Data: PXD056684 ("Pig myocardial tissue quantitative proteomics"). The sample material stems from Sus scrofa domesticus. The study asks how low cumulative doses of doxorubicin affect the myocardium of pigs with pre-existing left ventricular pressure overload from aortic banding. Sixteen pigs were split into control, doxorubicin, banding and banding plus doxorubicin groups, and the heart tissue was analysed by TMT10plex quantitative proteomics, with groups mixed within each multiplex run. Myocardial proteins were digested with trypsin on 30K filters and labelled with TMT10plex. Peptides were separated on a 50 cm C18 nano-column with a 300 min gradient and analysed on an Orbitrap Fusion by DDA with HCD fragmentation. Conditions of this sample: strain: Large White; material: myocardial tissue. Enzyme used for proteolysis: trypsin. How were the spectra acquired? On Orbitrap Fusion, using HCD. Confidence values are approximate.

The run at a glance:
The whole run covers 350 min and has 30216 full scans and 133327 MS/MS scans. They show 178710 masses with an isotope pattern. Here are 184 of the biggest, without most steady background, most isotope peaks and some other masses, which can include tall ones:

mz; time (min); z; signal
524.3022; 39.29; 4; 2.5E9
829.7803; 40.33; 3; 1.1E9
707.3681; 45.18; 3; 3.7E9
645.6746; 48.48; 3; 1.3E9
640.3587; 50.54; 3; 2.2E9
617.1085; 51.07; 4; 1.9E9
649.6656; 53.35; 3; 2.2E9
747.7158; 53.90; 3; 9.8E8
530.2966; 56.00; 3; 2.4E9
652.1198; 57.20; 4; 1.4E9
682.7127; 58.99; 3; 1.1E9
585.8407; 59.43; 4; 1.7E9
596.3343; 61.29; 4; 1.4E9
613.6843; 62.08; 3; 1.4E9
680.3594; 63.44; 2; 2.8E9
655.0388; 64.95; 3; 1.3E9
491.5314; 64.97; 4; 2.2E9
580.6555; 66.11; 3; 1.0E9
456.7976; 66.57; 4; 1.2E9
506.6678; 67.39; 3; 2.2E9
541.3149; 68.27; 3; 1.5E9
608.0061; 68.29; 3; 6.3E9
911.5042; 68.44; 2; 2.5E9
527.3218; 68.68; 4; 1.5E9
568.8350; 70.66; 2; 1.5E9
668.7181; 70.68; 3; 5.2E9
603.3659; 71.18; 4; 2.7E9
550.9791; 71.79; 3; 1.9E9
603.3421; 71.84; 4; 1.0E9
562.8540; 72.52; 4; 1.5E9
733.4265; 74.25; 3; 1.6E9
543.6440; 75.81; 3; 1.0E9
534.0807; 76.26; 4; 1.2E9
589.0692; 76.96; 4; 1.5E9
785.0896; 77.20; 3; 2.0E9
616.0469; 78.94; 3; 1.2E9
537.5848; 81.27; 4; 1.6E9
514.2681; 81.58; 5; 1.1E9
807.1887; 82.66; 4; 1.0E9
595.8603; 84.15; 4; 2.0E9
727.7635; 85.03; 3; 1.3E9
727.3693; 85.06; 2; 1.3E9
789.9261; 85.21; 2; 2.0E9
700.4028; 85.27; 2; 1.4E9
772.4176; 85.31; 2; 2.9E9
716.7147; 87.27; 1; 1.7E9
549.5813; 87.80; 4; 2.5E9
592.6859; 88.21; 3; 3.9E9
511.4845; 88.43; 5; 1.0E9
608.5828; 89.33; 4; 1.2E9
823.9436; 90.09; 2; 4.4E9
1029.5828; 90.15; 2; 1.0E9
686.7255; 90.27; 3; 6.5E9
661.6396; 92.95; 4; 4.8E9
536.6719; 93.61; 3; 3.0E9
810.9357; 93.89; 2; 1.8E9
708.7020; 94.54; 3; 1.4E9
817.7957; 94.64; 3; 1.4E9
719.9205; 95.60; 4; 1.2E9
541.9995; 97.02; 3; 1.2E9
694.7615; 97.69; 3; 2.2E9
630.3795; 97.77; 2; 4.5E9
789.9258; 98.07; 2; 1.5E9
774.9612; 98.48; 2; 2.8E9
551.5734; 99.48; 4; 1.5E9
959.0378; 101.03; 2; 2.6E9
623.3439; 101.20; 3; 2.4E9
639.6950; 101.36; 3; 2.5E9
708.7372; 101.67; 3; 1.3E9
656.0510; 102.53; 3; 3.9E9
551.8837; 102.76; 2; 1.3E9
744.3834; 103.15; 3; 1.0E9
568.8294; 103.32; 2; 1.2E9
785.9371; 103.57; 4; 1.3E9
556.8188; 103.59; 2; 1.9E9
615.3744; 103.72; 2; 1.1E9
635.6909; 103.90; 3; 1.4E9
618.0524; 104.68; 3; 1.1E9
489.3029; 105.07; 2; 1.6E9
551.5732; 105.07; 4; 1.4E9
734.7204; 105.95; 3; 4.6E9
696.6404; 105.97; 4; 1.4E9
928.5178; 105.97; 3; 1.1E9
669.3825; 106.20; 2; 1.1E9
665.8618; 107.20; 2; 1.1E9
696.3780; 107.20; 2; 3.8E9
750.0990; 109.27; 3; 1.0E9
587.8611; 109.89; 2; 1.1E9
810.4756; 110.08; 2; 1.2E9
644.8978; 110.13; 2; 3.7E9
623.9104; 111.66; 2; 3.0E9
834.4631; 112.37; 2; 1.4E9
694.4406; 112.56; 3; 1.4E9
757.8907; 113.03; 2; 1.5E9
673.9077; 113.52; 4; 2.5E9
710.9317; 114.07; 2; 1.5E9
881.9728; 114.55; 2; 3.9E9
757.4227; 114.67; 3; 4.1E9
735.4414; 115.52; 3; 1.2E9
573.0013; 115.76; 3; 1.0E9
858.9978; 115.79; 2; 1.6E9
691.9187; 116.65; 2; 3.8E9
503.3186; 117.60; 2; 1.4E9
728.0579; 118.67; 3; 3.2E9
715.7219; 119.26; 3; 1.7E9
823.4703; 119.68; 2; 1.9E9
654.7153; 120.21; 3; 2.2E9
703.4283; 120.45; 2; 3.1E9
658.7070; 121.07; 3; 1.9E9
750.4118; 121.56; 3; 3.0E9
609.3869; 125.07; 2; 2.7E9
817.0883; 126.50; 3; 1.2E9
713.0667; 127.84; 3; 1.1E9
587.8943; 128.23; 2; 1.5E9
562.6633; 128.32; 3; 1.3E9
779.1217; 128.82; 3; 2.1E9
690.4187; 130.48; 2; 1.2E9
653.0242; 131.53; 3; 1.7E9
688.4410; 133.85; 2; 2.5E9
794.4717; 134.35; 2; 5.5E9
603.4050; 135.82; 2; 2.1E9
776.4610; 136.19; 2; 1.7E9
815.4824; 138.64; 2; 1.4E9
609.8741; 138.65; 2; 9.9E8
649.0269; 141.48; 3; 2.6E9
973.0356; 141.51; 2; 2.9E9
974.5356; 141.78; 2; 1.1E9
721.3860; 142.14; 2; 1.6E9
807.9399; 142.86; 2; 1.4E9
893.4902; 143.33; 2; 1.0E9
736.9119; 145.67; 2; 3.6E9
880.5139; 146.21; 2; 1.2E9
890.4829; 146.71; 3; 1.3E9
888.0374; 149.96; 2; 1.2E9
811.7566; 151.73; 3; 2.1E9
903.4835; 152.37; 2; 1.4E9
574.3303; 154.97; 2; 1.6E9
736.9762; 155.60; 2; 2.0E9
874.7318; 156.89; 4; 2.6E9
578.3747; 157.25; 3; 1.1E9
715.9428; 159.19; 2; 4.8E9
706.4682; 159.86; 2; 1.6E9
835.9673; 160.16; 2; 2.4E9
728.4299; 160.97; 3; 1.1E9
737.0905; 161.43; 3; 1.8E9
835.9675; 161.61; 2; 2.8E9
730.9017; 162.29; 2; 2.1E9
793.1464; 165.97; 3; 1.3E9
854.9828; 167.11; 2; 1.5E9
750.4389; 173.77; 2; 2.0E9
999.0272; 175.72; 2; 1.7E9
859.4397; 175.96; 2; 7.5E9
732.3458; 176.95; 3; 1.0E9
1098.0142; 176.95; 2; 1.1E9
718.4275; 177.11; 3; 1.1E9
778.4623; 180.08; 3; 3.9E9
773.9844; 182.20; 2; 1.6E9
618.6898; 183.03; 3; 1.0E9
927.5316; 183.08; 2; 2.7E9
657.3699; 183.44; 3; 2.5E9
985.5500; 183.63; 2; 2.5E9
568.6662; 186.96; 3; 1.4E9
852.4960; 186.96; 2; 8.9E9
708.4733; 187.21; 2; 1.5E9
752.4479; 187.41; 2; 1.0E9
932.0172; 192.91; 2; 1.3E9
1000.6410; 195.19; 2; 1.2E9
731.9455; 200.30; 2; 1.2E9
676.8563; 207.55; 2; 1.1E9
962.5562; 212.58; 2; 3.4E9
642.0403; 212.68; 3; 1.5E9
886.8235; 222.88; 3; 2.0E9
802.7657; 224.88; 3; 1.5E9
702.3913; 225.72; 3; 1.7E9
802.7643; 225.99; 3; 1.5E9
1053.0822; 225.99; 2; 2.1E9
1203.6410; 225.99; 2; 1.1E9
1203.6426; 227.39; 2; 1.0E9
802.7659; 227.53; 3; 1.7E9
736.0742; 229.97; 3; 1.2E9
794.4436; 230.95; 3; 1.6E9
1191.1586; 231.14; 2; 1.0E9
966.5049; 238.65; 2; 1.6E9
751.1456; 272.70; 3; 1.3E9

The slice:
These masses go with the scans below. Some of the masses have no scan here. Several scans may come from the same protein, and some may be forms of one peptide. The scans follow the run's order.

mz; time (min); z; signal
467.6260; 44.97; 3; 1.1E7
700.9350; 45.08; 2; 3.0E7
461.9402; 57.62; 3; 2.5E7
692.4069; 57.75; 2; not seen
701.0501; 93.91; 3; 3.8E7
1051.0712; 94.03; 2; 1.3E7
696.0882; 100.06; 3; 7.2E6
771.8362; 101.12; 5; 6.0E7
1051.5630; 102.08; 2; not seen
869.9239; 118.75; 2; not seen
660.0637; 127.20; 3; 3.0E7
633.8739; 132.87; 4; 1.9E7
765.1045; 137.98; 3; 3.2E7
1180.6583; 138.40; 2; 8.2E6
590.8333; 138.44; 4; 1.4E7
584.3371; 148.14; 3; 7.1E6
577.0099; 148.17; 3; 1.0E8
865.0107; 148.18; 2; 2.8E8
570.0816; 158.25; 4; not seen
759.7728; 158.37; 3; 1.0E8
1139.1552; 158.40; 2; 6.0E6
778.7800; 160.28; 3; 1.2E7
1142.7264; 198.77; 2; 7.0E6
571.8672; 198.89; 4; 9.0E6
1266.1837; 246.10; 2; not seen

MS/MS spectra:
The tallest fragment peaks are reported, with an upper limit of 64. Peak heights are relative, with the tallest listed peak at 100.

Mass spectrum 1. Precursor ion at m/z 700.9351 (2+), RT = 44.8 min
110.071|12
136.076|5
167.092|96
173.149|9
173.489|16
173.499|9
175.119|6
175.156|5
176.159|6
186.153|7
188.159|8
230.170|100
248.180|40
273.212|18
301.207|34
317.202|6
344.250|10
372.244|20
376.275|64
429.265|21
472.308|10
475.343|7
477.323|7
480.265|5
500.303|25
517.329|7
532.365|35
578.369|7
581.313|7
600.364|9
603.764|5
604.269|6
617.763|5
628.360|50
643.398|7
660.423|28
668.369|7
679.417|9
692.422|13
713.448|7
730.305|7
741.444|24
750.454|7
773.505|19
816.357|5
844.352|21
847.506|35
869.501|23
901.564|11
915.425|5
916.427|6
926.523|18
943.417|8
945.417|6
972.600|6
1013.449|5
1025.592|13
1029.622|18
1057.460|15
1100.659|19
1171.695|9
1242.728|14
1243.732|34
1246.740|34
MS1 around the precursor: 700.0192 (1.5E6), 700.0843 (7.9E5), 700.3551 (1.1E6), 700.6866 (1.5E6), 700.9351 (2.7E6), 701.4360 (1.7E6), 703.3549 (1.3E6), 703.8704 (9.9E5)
Sequences that fit: {"(+229.16)-AAGAQIQGVK(+229.16)": "99%"}
Fragment assignments: 230.170 (cleaved tag) | 376.275 (y1) | 628.360 (b5) | 532.365 (y3) | 301.207 (b1) | 660.423 (y4) | 500.303 (b4) | 741.444 (b6) | 869.501 (b7) | 429.265 (b3) | 372.244 (b2) | 1100.659 (y9) | 773.505 (y5) | 1029.622 (y8) | 273.212 (a1) | 926.523 (b8) | 1025.592 (b9) | 692.422 (precursor-NH3²⁺) | 901.564 (y6) | 472.308 (a4) | 344.250 (a2) | 600.364 (a5) | 643.398 (y4-NH3) | 713.448 (a6) | 475.343 (y2) | 972.600 (y7)

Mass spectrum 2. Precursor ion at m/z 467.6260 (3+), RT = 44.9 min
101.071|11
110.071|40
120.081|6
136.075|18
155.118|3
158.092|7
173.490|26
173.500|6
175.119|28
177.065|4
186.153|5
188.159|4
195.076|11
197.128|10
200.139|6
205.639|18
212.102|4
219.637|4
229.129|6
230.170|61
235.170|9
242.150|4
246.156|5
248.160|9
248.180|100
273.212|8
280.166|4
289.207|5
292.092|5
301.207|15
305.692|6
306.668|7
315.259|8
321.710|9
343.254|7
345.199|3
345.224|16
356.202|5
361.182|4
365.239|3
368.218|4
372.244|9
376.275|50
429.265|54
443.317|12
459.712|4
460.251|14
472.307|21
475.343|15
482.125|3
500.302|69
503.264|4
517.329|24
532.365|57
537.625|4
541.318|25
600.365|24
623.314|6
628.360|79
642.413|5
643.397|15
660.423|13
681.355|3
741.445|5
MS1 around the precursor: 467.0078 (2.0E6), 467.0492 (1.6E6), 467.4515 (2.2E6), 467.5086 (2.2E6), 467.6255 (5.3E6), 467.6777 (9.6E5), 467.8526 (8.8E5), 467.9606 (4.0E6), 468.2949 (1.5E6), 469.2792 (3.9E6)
The same neutral mass as scan 1, in a different charge state and at about the same time. The peaks in common include scan 1's b3, b4, b5, b6, y1, y2, y3 and y4.
Sequences that fit: {"(+229.16)-AAGAQIQGVK(+229.16)": "99%"}
Fragment assignments: 628.360 (b5) | 500.302 (b4) | 230.170 (cleaved tag) | 532.365 (y3) | 429.265 (b3) | 376.275 (y1) | 600.365 (a5) | 472.307 (a4) | 301.207 (b1) | 643.397 (y4-NH3) | 475.343 (y2) | 660.423 (y4) | 101.071 (Imm-Q) | 372.244 (b2) | 273.212 (a1) | 741.445 (b6) | 642.413 (y4-H2O)

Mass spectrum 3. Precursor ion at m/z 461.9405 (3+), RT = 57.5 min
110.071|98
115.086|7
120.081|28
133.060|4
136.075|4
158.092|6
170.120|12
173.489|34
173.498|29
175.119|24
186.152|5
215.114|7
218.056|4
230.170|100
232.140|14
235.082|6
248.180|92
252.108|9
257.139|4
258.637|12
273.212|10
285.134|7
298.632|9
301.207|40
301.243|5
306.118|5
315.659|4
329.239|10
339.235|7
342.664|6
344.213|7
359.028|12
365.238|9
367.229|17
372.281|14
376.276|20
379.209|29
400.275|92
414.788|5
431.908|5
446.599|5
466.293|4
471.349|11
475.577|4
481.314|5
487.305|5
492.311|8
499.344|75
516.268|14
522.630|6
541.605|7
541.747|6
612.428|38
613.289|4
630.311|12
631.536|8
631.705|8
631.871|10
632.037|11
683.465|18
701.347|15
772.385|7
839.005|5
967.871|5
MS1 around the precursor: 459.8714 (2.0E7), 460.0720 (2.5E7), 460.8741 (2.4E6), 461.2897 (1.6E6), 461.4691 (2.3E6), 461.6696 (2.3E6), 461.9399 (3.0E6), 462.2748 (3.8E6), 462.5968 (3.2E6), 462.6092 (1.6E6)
Sequences that fit: {"(+229.16)-AVVLAANHFGR": "99%"}
Fragment assignments: 230.170 (cleaved tag) | 110.071 (Imm-H) | 400.275 (b2) | 499.344 (b3) | 301.207 (b1) | 612.428 (b4) | 379.209 (y3) | 120.081 (Imm-F) | 175.119 (y1) | 683.465 (b5) | 701.347 (y6) | 372.281 (a2) | 232.140 (y2) | 516.268 (y4) | 630.311 (y5) | 258.637 (y4²⁺) | 471.349 (a3) | 273.212 (a1) | 252.108 (int. NH) | 215.114 (y2-NH3) | 772.385 (y7) | 285.134 (int. HF) | 158.092 (y1-NH3) | 342.664 (y6-NH3²⁺) | 315.659 (y5²⁺) | 613.289 (y5-NH3) | 257.139 (int. HF-CO)

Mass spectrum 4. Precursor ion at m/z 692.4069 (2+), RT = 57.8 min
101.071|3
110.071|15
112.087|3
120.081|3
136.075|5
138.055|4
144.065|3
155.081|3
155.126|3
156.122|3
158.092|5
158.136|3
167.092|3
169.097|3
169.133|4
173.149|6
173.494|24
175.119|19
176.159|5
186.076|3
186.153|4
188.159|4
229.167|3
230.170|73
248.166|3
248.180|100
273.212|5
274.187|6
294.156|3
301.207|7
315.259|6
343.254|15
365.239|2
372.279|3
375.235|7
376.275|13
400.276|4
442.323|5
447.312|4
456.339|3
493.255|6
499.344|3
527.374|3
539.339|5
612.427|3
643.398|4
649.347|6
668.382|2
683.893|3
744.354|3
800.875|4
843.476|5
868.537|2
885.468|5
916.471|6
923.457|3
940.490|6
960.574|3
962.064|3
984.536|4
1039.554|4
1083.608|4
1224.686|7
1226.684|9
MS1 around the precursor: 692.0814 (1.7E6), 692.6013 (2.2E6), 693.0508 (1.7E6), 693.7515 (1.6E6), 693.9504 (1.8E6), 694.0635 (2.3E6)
The same neutral mass as scan 3, at another charge and at about the same time. Shared peaks include scan 3's b1, b2, b3, b4 and y1.
Sequences that fit: {"(+229.16)-AVVLAANHFGR": "99%"}
Fragment assignments: 230.170 (cleaved tag) | 175.119 (y1) | 110.071 (Imm-H) | 301.207 (b1) | 885.468 (y8) | 273.212 (a1) | 158.092 (y1-NH3) | 984.536 (y9) | 1083.608 (y10) | 400.276 (b2) | 683.893 (precursor-NH3²⁺) | 120.081 (Imm-F) | 612.427 (b4) | 372.279 (a2) | 112.087 (Imm-R-NH3) | 499.344 (b3) | 868.537 (b7)
Likely interfering peptide: (+229.16)-IVSNAEYK(+229.16), charge 2, m/z 691.41; its peaks: 376.275 (y1) | 442.323 (b2) | 539.339 (y2) | 643.398 (b4) | 668.382 (y3) | 843.476 (b6) | 940.490 (y6) | 1039.554 (y7)

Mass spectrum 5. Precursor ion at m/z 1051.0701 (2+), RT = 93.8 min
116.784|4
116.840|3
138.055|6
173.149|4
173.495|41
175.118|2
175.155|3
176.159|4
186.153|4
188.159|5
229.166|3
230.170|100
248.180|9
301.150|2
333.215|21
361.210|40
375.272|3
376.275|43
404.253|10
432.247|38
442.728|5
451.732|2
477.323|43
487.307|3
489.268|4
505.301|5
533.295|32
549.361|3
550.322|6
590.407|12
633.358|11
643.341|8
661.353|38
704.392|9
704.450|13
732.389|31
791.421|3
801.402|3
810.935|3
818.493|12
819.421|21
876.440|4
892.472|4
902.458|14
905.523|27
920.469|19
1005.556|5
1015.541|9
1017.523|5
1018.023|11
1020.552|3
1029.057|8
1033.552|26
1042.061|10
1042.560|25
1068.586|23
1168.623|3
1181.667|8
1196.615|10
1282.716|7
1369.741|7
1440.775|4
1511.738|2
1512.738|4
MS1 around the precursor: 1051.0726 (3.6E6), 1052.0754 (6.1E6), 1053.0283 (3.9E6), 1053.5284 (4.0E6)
Sequences that fit: {"(+229.16)-MATQASTLYSNNITK(+229.16)": "99%"}
Fragment assignments: 230.170 (cleaved tag) | 477.323 (y2) | 376.275 (y1) | 361.210 (b1) | 432.247 (b2) | 661.353 (b4) | 533.295 (b3) | 732.389 (b5) | 905.523 (y6) | 1033.552 (b8) | 1042.560 (precursor-NH3²⁺) | 1068.586 (y7) | 819.421 (b6) | 333.215 (a1) | 920.469 (b7) | 902.458 (b7-H2O) | 704.450 (y4) | 818.493 (y5) | 590.407 (y3) | 633.358 (a4) | 404.253 (a2) | 1042.061 (precursor-H2O²⁺) | 1196.615 (b9) | 1015.541 (b8-H2O) | 704.392 (a5) | 1181.667 (y8) | 643.341 (b4-H2O) | 1282.716 (y9) | 1369.741 (y10) | 505.301 (a3) | 1005.556 (a8) | 892.472 (a7) | 1440.775 (y11) | 1512.738 (b12 M+1) | 1168.623 (a9) | 791.421 (a6) | 1511.738 (b12) | 301.150 (int. ATQ)

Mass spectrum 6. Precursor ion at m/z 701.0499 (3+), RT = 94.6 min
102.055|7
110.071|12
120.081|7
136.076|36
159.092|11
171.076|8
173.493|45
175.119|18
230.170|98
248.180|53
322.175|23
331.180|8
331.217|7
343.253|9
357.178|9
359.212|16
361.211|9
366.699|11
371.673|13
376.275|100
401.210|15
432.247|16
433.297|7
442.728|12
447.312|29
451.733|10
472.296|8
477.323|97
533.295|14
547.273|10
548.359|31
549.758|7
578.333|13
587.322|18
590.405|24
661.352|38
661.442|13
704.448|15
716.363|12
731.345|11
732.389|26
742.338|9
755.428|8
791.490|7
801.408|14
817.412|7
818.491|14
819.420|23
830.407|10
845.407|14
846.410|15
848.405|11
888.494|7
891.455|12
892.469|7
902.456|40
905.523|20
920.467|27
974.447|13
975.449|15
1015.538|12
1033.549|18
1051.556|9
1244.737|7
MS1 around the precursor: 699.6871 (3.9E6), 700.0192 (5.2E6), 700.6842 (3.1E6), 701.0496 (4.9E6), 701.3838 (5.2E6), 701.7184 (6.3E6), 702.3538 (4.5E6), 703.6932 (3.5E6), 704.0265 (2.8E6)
Same neutral mass as scan 5, at another charge. The peaks in common include scan 5's b7, b8, y1, y2, y3, y4, y5 and y6.
Sequences that fit: {"(+229.16)-MATQASTLYSNNITK(+229.16)": "99%"}
Fragment assignments: 376.275 (y1) | 230.170 (cleaved tag) | 477.323 (y2) | 902.456 (b7-H2O) | 661.352 (b4) | 136.076 (Imm-Y) | 920.467 (b7) | 732.389 (b5) | 590.405 (y3) | 819.420 (b6) | 905.523 (y6) | 1033.549 (b8) | 432.247 (b2) | 704.448 (y4) | 801.408 (b6-H2O) | 533.295 (b3) | 818.491 (y5) | 1015.538 (b8-H2O) | 1051.556 (y7-NH3) | 361.211 (b1) | 888.494 (y6-NH3) | 892.469 (a7)

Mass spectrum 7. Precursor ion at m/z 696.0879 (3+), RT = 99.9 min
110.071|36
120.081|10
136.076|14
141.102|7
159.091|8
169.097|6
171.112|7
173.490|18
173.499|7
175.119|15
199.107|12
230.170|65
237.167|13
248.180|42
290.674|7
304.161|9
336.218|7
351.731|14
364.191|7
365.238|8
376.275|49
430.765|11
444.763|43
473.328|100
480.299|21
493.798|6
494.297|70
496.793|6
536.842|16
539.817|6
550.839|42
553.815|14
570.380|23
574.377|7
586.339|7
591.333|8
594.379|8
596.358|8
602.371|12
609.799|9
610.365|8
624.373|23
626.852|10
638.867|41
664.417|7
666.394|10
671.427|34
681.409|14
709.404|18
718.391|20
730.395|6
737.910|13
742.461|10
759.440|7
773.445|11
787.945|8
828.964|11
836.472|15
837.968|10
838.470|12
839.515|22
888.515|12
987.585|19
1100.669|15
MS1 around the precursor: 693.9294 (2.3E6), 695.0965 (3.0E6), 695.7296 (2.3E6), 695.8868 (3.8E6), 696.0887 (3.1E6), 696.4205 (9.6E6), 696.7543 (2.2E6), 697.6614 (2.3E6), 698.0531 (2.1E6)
Sequences that fit: {"(+229.16)-K(+229.16)DGEVIFPAPTPK(+229.16)": "99%"}
Fragment assignments: 473.328 (y2) | 494.297 (b5²⁺) | 230.170 (cleaved tag) | 376.275 (y1) | 444.763 (b4²⁺) | 550.839 (b6²⁺) | 671.427 (y4) | 624.373 (b7²⁺) | 839.515 (y6) | 987.585 (b5) | 1100.669 (b6) | 351.731 (b2²⁺) | 237.167 (y2²⁺) | 888.515 (b4) | 199.107 (int. PT) | 120.081 (Imm-F) | 742.461 (y5) | 141.102 (int. PA-CO) | 574.377 (y3) | 336.218 (y4²⁺) | 171.112 (int. PT-CO) | 169.097 (int. PA) | 493.798 (y7²⁺)

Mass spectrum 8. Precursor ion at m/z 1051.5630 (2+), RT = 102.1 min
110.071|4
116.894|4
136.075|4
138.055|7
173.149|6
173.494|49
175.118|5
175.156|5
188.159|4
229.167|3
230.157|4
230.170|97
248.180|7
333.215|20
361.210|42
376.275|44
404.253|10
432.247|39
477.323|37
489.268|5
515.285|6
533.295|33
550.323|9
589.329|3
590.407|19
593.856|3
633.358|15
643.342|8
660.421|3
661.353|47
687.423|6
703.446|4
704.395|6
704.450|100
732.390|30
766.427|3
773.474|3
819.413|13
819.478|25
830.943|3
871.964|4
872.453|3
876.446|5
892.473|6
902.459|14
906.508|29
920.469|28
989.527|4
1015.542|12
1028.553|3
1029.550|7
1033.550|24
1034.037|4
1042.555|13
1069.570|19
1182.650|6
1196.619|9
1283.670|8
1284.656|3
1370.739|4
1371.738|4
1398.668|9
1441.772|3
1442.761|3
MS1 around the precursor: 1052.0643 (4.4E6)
Against scan 6, the neutral mass is about 0.98 Da heavier. The peaks in common include that scan's b4, b5, b7, b8, y1, y2, y3 and y4. Shifted by that mass: scan 6's y5 to 819.478, y6 to 906.508.
Sequences that fit: {"(+229.16)-MATQASTLYSN(+0.98)NITK(+229.16)": "99%"}
Fragment assignments: 704.450 (y4) | 230.170 (cleaved tag) | 661.353 (b4) | 376.275 (y1) | 361.210 (b1) | 432.247 (b2) | 477.323 (y2) | 533.295 (b3) | 732.390 (b5) | 906.508 (y6) | 920.469 (b7) | 819.478 (y5) | 1033.550 (b8) | 333.215 (a1) | 1069.570 (y7) | 590.407 (y3) | 633.358 (a4) | 902.459 (b7-H2O) | 1042.555 (precursor-H2O²⁺) | 1015.542 (b8-H2O) | 404.253 (a2) | 1398.668 (b11) | 1196.619 (b9) | 643.342 (b4-H2O) | 1182.650 (y8) | 687.423 (y4-NH3) | 892.473 (a7) | 704.395 (a5) | 515.285 (b3-H2O) | 1371.738 (y10 M+1) | 1370.739 (y10) | 136.075 (Imm-Y) | 1441.772 (y11)

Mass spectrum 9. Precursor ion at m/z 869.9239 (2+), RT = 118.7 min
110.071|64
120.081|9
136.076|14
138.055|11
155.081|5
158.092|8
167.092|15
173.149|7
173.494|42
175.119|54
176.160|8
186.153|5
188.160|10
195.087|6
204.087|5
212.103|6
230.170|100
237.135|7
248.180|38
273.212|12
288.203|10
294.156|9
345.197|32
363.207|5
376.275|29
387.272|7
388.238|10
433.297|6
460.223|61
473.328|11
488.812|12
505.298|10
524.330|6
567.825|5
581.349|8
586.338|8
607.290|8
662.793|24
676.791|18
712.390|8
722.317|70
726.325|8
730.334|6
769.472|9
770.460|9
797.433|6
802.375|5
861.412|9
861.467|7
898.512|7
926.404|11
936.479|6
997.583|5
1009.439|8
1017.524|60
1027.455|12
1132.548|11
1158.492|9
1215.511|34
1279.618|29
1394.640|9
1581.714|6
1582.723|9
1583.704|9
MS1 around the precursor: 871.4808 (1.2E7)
Sequences that fit: {"(+229.16)-DDFDFGTMGHVIR": "99%"}
Fragment assignments: 230.170 (cleaved tag) | 722.317 (b4) | 110.071 (Imm-H) | 460.223 (b2) | 1017.524 (y9) | 175.119 (y1) | 1215.511 (b9) | 345.197 (b1) | 1279.618 (y11) | 676.791 (b10²⁺) | 167.092 (int. GH-CO) | 1027.455 (b7) | 926.404 (b6) | 1132.548 (y10) | 288.203 (y2) | 861.412 (precursor-NH3²⁺) | 294.156 (int. GHV) | 1394.640 (y12) | 1158.492 (b8) | 120.081 (Imm-F) | 712.390 (y6) | 158.092 (y1-NH3) | 607.290 (b3) | 1009.439 (b7-H2O) | 581.349 (y5) | 726.325 (b11²⁺) | 237.135 (int. HV) | 387.272 (y3) | 195.087 (int. GH) | 524.330 (y4)

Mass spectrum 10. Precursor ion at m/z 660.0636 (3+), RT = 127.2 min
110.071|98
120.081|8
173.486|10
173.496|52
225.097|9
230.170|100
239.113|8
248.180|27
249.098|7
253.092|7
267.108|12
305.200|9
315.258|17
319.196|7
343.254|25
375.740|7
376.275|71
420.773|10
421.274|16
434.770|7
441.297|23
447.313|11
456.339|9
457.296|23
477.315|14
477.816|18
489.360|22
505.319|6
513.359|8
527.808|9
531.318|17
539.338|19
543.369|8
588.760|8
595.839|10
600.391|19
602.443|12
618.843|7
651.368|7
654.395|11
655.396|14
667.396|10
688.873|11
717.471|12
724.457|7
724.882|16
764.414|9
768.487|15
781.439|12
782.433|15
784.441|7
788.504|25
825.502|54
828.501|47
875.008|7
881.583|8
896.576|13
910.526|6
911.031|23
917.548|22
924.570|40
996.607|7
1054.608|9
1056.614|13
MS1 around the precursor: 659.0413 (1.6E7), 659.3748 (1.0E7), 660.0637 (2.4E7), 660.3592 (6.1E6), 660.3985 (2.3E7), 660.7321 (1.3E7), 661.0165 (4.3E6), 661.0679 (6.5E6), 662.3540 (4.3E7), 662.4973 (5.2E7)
Sequences that fit: {"(+229.16)-LNPTLGVHEADLLK(+229.16)": "99%"}
Fragment assignments: 230.170 (cleaved tag) | 110.071 (Imm-H) | 376.275 (y1) | 825.502 (b6) | 924.570 (b7) | 788.504 (y5) | 343.254 (b1) | 457.296 (b2) | 489.360 (y2) | 917.548 (y6) | 315.258 (a1) | 531.318 (b8²⁺) | 768.487 (b5) | 655.396 (b4) | 896.576 (a7) | 602.443 (y3) | 717.471 (y4) | 267.108 (int. HE) | 688.873 (b11²⁺) | 595.839 (b9²⁺) | 527.808 (y7²⁺) | 1054.608 (y7) | 239.113 (int. HE-CO) | 249.098 (int. HE-H2O)
Likely interfering peptide: (+229.16)-LLGSLDIDHNQYK(+229.16), charge 3, m/z 658.71; its peaks: 456.339 (b2) | 513.359 (b3) | 539.338 (y2) | 600.391 (b4) | 667.396 (y3) | 781.439 (y4) | 828.501 (b6) | 1056.614 (b8)

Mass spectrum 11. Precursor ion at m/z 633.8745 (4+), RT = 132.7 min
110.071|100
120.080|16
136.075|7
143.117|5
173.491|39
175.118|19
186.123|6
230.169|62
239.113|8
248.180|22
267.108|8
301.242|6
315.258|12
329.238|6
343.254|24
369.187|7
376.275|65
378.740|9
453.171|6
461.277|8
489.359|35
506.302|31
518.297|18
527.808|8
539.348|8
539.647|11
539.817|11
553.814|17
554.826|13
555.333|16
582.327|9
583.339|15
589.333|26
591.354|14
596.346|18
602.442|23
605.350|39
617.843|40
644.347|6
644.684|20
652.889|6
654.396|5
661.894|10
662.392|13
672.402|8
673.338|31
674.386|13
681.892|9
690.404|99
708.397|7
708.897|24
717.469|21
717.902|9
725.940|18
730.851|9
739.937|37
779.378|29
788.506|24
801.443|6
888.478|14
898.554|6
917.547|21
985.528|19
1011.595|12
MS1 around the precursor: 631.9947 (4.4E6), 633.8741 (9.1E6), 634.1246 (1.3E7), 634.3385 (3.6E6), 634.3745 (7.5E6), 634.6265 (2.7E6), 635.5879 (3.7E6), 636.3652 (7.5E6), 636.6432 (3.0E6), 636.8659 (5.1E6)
Compared with scan 10, this peptide measures about 554.30 Da heavier. The peaks in common include scan 10's y1, y2, y3, y4, y5, y6 and y7²⁺. Moved by the same mass: that scan's b2 to 1011.595 (b7 here).
Sequences that fit: {"(+229.16)-VRAPMLNPTLGVHEADLLK(+229.16)": "99%"}
Fragment assignments: 110.071 (Imm-H) | 690.404 (b11²⁺) | 376.275 (y1) | 230.169 (cleaved tag) | 605.350 (b9²⁺) | 739.937 (b12²⁺) | 489.359 (y2) | 506.302 (b7²⁺) | 788.506 (y5) | 602.442 (y3) | 717.469 (y4) | 917.547 (y6) | 596.346 (b9-H2O²⁺) | 554.826 (b8²⁺) | 662.392 (y10²⁺) | 1011.595 (b7) | 661.894 (b10²⁺) | 582.327 (b14³⁺) | 681.892 (b11-NH3²⁺) | 527.808 (y7²⁺) | 267.108 (int. HE) | 539.348 (b3-NH3) | 239.113 (int. HE-CO) | 453.171 (int. HEAD) | 652.889 (b10-H2O²⁺) | 644.347 (b16³⁺) | 329.238 (b1) | 301.242 (a1)

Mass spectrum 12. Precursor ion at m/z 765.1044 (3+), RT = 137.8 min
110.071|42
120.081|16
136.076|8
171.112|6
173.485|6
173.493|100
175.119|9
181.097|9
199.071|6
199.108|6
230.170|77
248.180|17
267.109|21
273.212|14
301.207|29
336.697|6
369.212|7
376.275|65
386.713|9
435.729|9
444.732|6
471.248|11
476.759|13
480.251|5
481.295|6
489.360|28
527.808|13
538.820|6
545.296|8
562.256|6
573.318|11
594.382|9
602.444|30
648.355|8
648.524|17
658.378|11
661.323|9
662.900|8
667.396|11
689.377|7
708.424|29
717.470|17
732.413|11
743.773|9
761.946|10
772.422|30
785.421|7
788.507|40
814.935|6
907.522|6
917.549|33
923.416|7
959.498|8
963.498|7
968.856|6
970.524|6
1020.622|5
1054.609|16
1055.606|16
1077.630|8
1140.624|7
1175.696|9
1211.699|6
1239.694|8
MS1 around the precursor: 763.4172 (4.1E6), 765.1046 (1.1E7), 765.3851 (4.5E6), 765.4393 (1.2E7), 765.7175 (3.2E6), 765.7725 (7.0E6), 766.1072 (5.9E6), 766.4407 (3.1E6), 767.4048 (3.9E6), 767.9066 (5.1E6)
Compared with scan 11, this peptide measures about 239.18 Da lighter. Shared peaks include scan 11's y1, y2, y3, y4, y5, y6 and y7²⁺. Shifted by that mass: scan 11's b7 to 772.422 (b5 here).
Sequences that fit: {"(+229.16)-APM(+15.99)LNPTLGVHEADLLK(+229.16)": "99%"}
Fragment assignments: 230.170 (cleaved tag) | 376.275 (y1) | 110.071 (Imm-H) | 788.507 (y5) | 917.549 (y6) | 772.422 (b5) | 602.444 (y3) | 708.424 (b5-CH4SO) | 301.207 (b1) | 489.360 (y2) | 267.109 (int. HE) | 717.470 (y4) | 1055.606 (y7 M+1) | 1054.609 (y7) | 273.212 (a1) | 527.808 (y7²⁺) | 658.378 (b4) | 594.382 (b4-CH4SO) | 181.097 (int. PT-H2O) | 1175.696 (b10-CH4SO) | 743.773 (precursor-CH4SO³⁺) | 545.296 (b3) | 1239.694 (b10) | 369.212 (int. PTLG) | 1140.624 (b9) | 171.112 (int. LG) | 970.524 (b7) | 1211.699 (a10) | 199.108 (int. PT) | 481.295 (b3-CH4SO)

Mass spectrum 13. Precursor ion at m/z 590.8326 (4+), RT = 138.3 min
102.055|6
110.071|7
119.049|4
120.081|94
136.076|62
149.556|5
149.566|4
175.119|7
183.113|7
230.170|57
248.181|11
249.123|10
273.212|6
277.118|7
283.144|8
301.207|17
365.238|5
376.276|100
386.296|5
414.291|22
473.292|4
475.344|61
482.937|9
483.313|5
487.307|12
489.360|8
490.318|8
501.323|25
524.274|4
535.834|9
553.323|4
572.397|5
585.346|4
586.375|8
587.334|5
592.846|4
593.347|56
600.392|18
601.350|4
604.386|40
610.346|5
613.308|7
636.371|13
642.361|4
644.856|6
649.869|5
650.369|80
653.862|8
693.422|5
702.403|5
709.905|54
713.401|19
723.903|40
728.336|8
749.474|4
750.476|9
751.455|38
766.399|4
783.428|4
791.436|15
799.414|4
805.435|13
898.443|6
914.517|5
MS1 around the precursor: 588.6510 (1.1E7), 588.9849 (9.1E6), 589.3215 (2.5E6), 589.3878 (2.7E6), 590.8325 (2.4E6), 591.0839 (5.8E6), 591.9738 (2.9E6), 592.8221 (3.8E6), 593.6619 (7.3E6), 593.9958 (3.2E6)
Sequences that fit: {"(+229.16)-AISPDK(+229.16)DNFYFEVK(+229.16)": "99%"}
Fragment assignments: 376.276 (y1) | 120.081 (Imm-F) | 650.369 (b8²⁺) | 136.076 (Imm-Y) | 475.344 (y2) | 230.170 (cleaved tag) | 593.347 (b7²⁺) | 604.386 (y3) | 723.903 (b9²⁺) | 751.455 (y4) | 501.323 (b3) | 414.291 (b2) | 713.401 (b5) | 301.207 (b1) | 805.435 (b10²⁺) | 249.123 (int. FE-CO) | 535.834 (b6²⁺) | 586.375 (y3-H2O) | 277.118 (int. FE) | 102.055 (Imm-E) | 273.212 (a1) | 914.517 (y5) | 483.313 (b3-H2O) | 386.296 (a2) | 587.334 (int. K(+229.16)DN) | 473.292 (int. DK(+229.16)) | 799.414 (int. PDK(+229.16)DN)

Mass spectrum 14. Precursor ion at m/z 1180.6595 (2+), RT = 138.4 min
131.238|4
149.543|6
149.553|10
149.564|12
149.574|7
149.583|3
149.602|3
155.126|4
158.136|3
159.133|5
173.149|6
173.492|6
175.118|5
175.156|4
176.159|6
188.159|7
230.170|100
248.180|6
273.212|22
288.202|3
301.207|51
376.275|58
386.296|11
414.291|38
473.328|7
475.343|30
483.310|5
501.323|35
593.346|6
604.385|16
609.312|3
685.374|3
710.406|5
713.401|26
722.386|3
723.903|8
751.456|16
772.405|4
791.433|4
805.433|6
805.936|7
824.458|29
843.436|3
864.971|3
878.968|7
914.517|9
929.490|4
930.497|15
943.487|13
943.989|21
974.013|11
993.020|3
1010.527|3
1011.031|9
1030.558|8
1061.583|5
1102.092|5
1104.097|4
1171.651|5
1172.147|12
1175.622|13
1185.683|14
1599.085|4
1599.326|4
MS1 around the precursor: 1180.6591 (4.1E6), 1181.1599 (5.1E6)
Same neutral mass as scan 13, in a different charge state and at about the same time. Shared peaks include that scan's b7²⁺, b9²⁺, b10²⁺, y1, y2, y3, y4 and y5.
Sequences that fit: {"(+229.16)-AISPDK(+229.16)DNFYFEVK(+229.16)": "99%"}
Fragment assignments: 230.170 (cleaved tag) | 376.275 (y1) | 301.207 (b1) | 414.291 (b2) | 501.323 (b3) | 475.343 (y2) | 824.458 (y9²⁺) | 713.401 (b5) | 273.212 (a1) | 943.989 (b12²⁺ M+1) | 604.385 (y3) | 751.456 (y4) | 930.497 (y11²⁺) | 1185.683 (b7) | 1175.622 (y7) | 943.487 (b12²⁺) | 1172.147 (precursor-NH3²⁺) | 386.296 (a2) | 974.013 (y12²⁺) | 914.517 (y5) | 1030.558 (y13²⁺) | 723.903 (b9²⁺) | 473.328 (a3) | 878.968 (b11²⁺) | 805.936 (b10²⁺ M+1) | 593.346 (b7²⁺) | 805.433 (b10²⁺) | 1171.651 (precursor-H2O²⁺) | 1061.583 (y6) | 483.310 (b3-H2O) | 685.374 (int. PDK(+229.16)D) | 993.020 (b13²⁺)

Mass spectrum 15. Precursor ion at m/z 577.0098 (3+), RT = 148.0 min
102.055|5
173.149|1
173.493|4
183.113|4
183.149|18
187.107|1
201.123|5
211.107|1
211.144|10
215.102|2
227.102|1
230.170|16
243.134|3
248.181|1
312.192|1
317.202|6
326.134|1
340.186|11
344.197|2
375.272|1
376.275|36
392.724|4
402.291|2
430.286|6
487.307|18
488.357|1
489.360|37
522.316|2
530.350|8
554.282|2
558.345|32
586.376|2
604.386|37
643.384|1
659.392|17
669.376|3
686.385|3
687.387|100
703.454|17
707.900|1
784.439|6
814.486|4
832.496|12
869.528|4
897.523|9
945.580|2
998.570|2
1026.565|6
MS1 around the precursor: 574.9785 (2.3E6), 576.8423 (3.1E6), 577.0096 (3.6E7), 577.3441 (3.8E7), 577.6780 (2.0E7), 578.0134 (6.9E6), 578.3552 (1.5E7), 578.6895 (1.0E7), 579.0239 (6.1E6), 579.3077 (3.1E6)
Sequences that fit: {"(+229.16)-SLGAEPLEVDLK(+229.16)": "99%"}
Fragment assignments: 687.387 (b5) | 604.386 (y3) | 489.360 (y2) | 376.275 (y1) | 558.345 (b4) | 487.307 (b3) | 183.149 (int. PL-CO) | 703.454 (y4) | 659.392 (a5) | 230.170 (cleaved tag) | 832.496 (y5) | 340.186 (int. EPL) | 211.144 (int. PL) | 897.523 (b7) | 530.350 (a4) | 430.286 (b2) | 1026.565 (b8) | 784.439 (b6) | 317.202 (b1) | 102.055 (Imm-E) | 814.486 (y5-H2O) | 869.528 (a7) | 243.134 (int. LE) | 669.376 (b5-H2O) | 945.580 (y6) | 402.291 (a2) | 586.376 (y3-H2O) | 998.570 (a8) | 215.102 (int. VD) | 554.282 (int. PLEVD) | 187.107 (int. VD-CO) | 227.102 (int. EP)

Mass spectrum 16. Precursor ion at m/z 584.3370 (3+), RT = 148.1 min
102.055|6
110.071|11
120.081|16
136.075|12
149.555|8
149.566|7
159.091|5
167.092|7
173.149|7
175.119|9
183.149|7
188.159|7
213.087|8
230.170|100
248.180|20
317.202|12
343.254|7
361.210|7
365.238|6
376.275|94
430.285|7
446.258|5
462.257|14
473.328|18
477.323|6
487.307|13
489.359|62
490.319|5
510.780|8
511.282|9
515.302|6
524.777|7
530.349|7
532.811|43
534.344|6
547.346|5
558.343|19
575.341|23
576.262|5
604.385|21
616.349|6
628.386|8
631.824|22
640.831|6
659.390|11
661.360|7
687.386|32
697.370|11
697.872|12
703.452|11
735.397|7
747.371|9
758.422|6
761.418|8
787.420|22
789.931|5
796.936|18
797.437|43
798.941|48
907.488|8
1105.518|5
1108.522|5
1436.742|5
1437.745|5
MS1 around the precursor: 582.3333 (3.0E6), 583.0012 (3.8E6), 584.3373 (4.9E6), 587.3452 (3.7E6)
Relative to scan 15, the neutral mass is about 21.98 Da heavier. The peaks in common include that scan's b2, b3, b4, b5, y1, y2, y3 and y4.
Sequences that fit: {"(+229.16)-SLGAEPLEVDLK(+229.16) with a sodium ion in place of a proton (+21.982 Da); the site is not settled": "90%"}
Fragment assignments: 230.170 (cleaved tag) | 376.275 (y1) | 489.359 (y2) | 532.811 (y7²⁺) | 687.386 (b5) | 604.385 (y3) | 558.343 (b4) | 487.307 (b3) | 317.202 (b1) | 659.390 (a5) | 703.452 (y4) | 430.285 (b2) | 661.360 (y10²⁺) | 530.349 (a4) | 102.055 (Imm-E) | 576.262 (int. PLE(+21.98)VD)

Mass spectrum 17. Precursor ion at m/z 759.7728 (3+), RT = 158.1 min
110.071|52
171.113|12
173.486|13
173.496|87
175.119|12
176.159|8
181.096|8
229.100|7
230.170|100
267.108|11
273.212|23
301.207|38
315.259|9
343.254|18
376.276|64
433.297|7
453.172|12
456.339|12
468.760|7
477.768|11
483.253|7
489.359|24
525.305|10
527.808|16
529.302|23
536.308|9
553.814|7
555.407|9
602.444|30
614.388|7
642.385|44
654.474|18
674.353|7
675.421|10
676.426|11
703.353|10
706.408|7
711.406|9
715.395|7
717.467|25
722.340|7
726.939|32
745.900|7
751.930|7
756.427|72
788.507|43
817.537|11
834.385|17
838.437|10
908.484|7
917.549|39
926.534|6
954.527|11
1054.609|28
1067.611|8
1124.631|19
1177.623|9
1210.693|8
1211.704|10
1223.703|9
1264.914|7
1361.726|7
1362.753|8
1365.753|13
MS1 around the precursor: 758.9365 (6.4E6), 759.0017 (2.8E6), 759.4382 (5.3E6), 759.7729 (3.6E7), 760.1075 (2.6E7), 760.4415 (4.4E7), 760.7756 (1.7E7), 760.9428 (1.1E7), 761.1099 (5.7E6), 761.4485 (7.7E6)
Relative to scan 12, this peptide measures about 15.99 Da lighter. The peaks in common include scan 12's y1, y2, y3, y4, y5, y6, y7 and y7²⁺. Moved by the same mass: scan 12's b3 to 529.302, b4 to 642.385, b5 to 756.427, b7 to 954.527, b9 to 1124.631.
Sequences that fit: {"(+229.16)-APMLNPTLGVHEADLLK(+229.16)": "99%"}
Fragment assignments: 230.170 (cleaved tag) | 756.427 (b5) | 376.276 (y1) | 110.071 (Imm-H) | 642.385 (b4) | 788.507 (y5) | 917.549 (y6) | 301.207 (b1) | 602.444 (y3) | 1054.609 (y7) | 717.467 (y4) | 489.359 (y2) | 273.212 (a1) | 529.302 (b3) | 1124.631 (b9) | 527.808 (y7²⁺) | 171.113 (int. LG) | 453.172 (int. HEAD) | 954.527 (b7) | 267.108 (int. HE) | 838.437 (b14²⁺) | 1211.704 (y9 M+1) | 1223.703 (b10) | 1210.693 (y9) | 1067.611 (b8) | 614.388 (a4) | 229.100 (int. PM) | 926.534 (a7)

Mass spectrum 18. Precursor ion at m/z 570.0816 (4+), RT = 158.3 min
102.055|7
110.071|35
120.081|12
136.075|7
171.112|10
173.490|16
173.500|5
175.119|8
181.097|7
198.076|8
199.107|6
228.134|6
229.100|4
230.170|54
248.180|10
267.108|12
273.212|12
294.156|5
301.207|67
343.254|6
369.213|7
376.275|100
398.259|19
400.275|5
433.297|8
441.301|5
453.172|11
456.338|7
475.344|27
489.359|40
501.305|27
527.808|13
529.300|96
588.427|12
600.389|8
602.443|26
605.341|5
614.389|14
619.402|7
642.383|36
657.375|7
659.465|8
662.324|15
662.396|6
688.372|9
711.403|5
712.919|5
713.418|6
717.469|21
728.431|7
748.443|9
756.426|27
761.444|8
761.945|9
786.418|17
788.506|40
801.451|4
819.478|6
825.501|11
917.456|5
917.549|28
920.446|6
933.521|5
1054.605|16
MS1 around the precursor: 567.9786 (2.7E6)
Same neutral mass as scan 17, in a different charge state and at about the same time. The peaks in common include scan 17's y1, y2, y3, y4, y5, y6, y7 and y7²⁺.
Sequences that fit: {"(+229.16)-APMLNPTLGVHEADLLK(+229.16)": "99%"}
Fragment assignments: 376.275 (y1) | 529.300 (b3) | 301.207 (b1) | 230.170 (cleaved tag) | 489.359 (y2) | 788.506 (y5) | 642.383 (b4) | 110.071 (Imm-H) | 917.549 (y6) | 756.426 (b5) | 501.305 (a3) | 602.443 (y3) | 717.469 (y4) | 398.259 (b2) | 1054.605 (y7) | 614.389 (a4) | 527.808 (y7²⁺) | 267.108 (int. HE) | 273.212 (a1) | 453.172 (int. HEAD) | 171.112 (int. LG) | 761.945 (y12²⁺ M+1) | 761.444 (y12²⁺) | 102.055 (Imm-E) | 728.431 (a5) | 181.097 (int. PT-H2O) | 369.213 (int. PTLG) | 199.107 (int. PT) | 662.396 (y10²⁺) | 228.134 (int. LN) | 713.418 (y11²⁺ M+1) | 294.156 (int. GVH) | 605.341 (int. PTLGVH) | 712.919 (y11²⁺) | 229.100 (int. PM)

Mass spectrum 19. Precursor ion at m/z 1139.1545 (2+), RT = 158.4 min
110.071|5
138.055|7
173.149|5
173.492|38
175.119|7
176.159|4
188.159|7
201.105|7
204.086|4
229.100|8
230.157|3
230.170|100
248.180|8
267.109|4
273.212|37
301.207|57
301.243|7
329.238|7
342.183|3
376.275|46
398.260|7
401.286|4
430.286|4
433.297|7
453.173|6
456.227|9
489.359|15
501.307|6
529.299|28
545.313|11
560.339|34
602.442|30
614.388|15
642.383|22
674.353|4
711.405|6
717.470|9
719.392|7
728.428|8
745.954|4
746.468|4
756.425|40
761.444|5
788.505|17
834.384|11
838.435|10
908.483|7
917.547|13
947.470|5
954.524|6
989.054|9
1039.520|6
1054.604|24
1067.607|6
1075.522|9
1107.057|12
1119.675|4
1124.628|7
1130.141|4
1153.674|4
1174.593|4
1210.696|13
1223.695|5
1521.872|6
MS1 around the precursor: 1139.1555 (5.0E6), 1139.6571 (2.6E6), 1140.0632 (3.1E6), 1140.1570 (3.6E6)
Same neutral mass as scan 17, at another charge and at about the same time. Recurring here: that scan's y1, y2, y3, y4, y5, y6, y7 and y9.
Sequences that fit: {"(+229.16)-APMLNPTLGVHEADLLK(+229.16)": "99%"}
Fragment assignments: 230.170 (cleaved tag) | 301.207 (b1) | 376.275 (y1) | 756.425 (b5) | 273.212 (a1) | 602.442 (y3) | 529.299 (b3) | 1054.604 (y7) | 642.383 (b4) | 788.505 (y5) | 614.388 (a4) | 489.359 (y2) | 917.547 (y6) | 1210.696 (y9) | 838.435 (b14²⁺) | 717.470 (y4) | 989.054 (y16²⁺) | 456.227 (int. PMLN) | 728.428 (a5) | 229.100 (int. PM) | 398.260 (b2) | 1124.628 (b9) | 201.105 (int. PM-CO) | 1521.872 (y12) | 1067.607 (b8) | 453.173 (int. HEAD) | 954.524 (b7) | 501.307 (a3) | 761.444 (y12²⁺) | 1223.695 (b10) | 110.071 (Imm-H) | 1130.141 (precursor-H2O²⁺) | 267.109 (int. HE) | 1153.674 (y8) | 342.183 (int. PML)

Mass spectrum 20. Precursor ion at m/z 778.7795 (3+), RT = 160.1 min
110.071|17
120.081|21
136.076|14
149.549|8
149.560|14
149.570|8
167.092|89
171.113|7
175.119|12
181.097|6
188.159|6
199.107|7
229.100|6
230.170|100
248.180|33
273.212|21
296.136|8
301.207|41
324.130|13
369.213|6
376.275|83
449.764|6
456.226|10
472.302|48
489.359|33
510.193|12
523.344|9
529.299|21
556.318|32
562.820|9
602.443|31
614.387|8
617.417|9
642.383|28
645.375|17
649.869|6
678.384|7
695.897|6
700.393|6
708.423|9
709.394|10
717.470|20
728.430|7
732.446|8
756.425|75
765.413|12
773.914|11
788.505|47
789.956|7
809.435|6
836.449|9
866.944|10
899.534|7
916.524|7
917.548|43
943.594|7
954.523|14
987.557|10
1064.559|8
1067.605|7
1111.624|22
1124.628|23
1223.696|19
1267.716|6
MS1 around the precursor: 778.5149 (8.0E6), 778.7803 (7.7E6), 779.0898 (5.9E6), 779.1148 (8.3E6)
Relative to scan 18, this peptide measures about 57.02 Da heavier. Recurring here: that scan's b4, b5, y1, y2, y3, y4, y5 and y6. Moved by the same mass, divided by the ion's charge: scan 18's y7 to 1111.624, y7²⁺ to 556.318, y12²⁺ to 789.956.
Sequences that fit: {"(+229.16)-APMLNPTLGVH(+57.02)EADLLK(+229.16)": "90%"}
Fragment assignments: 230.170 (cleaved tag) | 376.275 (y1) | 756.425 (b5) | 788.505 (y5) | 917.548 (y6) | 301.207 (b1) | 489.359 (y2) | 556.318 (y7²⁺) | 602.443 (y3) | 642.383 (b4) | 1124.628 (b9) | 1111.624 (y7) | 529.299 (b3) | 273.212 (a1) | 717.470 (y4) | 1223.696 (b10) | 110.071 (Imm-H) | 954.523 (b7) | 324.130 (int. H(+57.02)E) | 510.193 (int. H(+57.02)EAD) | 773.914 (b12²⁺) | 709.394 (b11²⁺) | 866.944 (b14²⁺) | 456.226 (int. PMLN) | 836.449 (b6-NH3) | 614.387 (a4) | 296.136 (int. H(+57.02)E-CO) | 1067.605 (b8) | 171.113 (int. LG) | 899.534 (y6-H2O) | 728.430 (a5) | 789.956 (y12²⁺) | 199.107 (int. PT) | 181.097 (int. PT-H2O) | 700.393 (b11-H2O²⁺) | 1267.716 (y9) | 369.213 (int. PTLG) | 809.435 (b13²⁺) | 229.100 (int. PM)

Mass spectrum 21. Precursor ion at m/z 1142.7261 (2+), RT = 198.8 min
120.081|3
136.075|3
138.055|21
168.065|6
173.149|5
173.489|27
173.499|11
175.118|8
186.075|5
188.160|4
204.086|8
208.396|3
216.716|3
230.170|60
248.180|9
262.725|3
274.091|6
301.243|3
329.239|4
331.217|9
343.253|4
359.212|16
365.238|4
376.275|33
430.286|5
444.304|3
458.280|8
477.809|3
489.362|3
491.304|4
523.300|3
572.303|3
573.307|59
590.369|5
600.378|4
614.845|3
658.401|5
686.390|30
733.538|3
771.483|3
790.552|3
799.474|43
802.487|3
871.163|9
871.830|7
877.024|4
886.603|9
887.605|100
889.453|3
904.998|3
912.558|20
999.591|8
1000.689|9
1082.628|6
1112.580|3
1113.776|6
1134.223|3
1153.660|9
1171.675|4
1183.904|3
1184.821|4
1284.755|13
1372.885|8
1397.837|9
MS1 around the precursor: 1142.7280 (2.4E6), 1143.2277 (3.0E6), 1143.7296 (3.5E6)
Sequences that fit: {"(+229.16)-EVDILISTALIPGK(+229.16)K(+229.16)": "99%"}
Fragment assignments: 887.605 (y4) | 230.170 (cleaved tag) | 573.307 (b3) | 799.474 (b5) | 376.275 (y1) | 686.390 (b4) | 912.558 (b6) | 359.212 (b1) | 1284.755 (b10) | 1000.689 (y5) | 1397.837 (b11) | 331.217 (a1) | 1153.660 (b9-H2O) | 1372.885 (y9) | 999.591 (b7) | 458.280 (b2) | 1082.628 (b8-H2O) | 1113.776 (y6) | 430.286 (a2) | 1171.675 (b9) | 1184.821 (y7) | 790.552 (y3) | 733.538 (y2) | 771.483 (a5)

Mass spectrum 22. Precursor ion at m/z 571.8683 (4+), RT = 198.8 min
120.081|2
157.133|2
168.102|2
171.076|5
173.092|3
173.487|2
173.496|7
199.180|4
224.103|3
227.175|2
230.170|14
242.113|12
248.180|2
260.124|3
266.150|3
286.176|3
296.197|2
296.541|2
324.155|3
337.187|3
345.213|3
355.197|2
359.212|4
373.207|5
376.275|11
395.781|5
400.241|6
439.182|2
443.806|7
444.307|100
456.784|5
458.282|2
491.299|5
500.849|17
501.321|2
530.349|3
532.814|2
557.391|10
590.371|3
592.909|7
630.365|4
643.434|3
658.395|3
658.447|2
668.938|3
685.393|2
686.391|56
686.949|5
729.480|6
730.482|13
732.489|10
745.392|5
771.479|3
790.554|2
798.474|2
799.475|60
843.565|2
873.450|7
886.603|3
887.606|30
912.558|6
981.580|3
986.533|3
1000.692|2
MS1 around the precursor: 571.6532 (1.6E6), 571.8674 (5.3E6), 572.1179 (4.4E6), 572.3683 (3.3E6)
The same neutral mass as scan 21, at another charge and at about the same time. Recurring here: scan 21's b2, b4, b5, b6, y1, y3, y4 and y5.
Sequences that fit: {"(+229.16)-EVDILISTALIPGK(+229.16)K(+229.16)": "99%"}
Fragment assignments: 444.307 (y4²⁺) | 799.475 (b5) | 686.391 (b4) | 887.606 (y4) | 500.849 (y5²⁺) | 230.170 (cleaved tag) | 242.113 (int. STA-H2O) | 376.275 (y1) | 557.391 (y6²⁺) | 592.909 (y7²⁺) | 912.558 (b6) | 373.207 (int. ISTA) | 686.949 (y9²⁺) | 395.781 (y3²⁺) | 359.212 (b1) | 199.180 (int. IL-CO) | 981.580 (b7-H2O) | 260.124 (int. STA) | 658.395 (a4) | 173.092 (int. TA) | 771.479 (a5) | 643.434 (y8²⁺) | 286.176 (int. TAL) | 458.282 (b2) | 790.554 (y3) | 1000.692 (y5) | 296.541 (y4³⁺) | 227.175 (int. IL)

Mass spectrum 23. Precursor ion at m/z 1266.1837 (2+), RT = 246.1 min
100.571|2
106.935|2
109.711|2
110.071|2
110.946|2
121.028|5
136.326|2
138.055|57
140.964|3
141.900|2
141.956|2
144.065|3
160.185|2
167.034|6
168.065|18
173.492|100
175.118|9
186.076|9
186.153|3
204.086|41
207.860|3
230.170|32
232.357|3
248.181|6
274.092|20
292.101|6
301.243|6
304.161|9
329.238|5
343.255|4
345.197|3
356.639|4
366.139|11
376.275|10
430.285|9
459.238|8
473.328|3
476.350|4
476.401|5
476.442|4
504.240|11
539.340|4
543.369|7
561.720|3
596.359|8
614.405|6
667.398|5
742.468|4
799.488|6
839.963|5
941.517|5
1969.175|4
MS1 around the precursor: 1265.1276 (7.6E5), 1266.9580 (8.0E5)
Sequences that fit: {"(+229.16)-VTIAQGYDALSSMANIAGYK(+229.16)": "90%"}
Fragment assignments: 230.170 (cleaved tag) | 376.275 (y1) | 430.285 (b2) | 596.359 (y3) | 543.369 (b3) | 301.243 (a1) | 614.405 (b4) | 799.488 (b6) | 667.398 (y4) | 329.238 (b1) | 742.468 (b5) | 539.340 (y2)

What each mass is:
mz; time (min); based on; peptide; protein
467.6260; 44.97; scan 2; (+229.16)-AAGAQIQGVK(+229.16); NNT
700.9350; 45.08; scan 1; (+229.16)-AAGAQIQGVK(+229.16); NNT
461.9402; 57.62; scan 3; (+229.16)-AVVLAANHFGR; NNT
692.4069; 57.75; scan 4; (+229.16)-AVVLAANHFGR; NNT
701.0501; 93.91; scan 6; (+229.16)-MATQASTLYSNNITK(+229.16); NNT
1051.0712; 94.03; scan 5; (+229.16)-MATQASTLYSNNITK(+229.16); NNT
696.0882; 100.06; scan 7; (+229.16)-K(+229.16)DGEVIFPAPTPK(+229.16); NNT
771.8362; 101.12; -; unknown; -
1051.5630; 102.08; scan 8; (+229.16)-MATQASTLYSN(+0.98)NITK(+229.16); NNT
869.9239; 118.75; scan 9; (+229.16)-DDFDFGTMGHVIR; NNT
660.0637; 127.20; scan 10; (+229.16)-LNPTLGVHEADLLK(+229.16); NNT
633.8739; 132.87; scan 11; (+229.16)-VRAPMLNPTLGVHEADLLK(+229.16); NNT
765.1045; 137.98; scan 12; (+229.16)-APM(+15.99)LNPTLGVHEADLLK(+229.16); NNT
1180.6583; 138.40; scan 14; (+229.16)-AISPDK(+229.16)DNFYFEVK(+229.16); NNT
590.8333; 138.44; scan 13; (+229.16)-AISPDK(+229.16)DNFYFEVK(+229.16); NNT
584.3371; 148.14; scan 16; (+229.16)-SLGAEPLEVDLK(+229.16) + a sodium ion in place of a proton (+21.982 Da) (site open); NNT
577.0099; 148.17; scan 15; (+229.16)-SLGAEPLEVDLK(+229.16); NNT
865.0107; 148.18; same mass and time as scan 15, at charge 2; (+229.16)-SLGAEPLEVDLK(+229.16); NNT
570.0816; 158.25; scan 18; (+229.16)-APMLNPTLGVHEADLLK(+229.16); NNT
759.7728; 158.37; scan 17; (+229.16)-APMLNPTLGVHEADLLK(+229.16); NNT
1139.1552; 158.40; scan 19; (+229.16)-APMLNPTLGVHEADLLK(+229.16); NNT
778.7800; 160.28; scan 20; (+229.16)-APMLNPTLGVH(+57.02)EADLLK(+229.16); NNT
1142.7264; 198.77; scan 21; (+229.16)-EVDILISTALIPGK(+229.16)K(+229.16); NNT
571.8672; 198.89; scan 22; (+229.16)-EVDILISTALIPGK(+229.16)K(+229.16); NNT
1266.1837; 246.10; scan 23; (+229.16)-VTIAQGYDALSSMANIAGYK(+229.16); NNT

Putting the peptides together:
- Scans 1, 2, 3, 4, 5, 6, 7, 8, 9, 10, 11, 12, 13, 14, 15, 16, 17, 18, 19, 20, 21, 22 and 23: 12 peptides of NAD(P) transhydrogenase, mitochondrial (NNT, A0A8D0XT88). These scans cover residues 135-144, 155-173, 210-240, 295-306, 337-351, 407-421, 425-451 and 457-469 of its 1113 residues.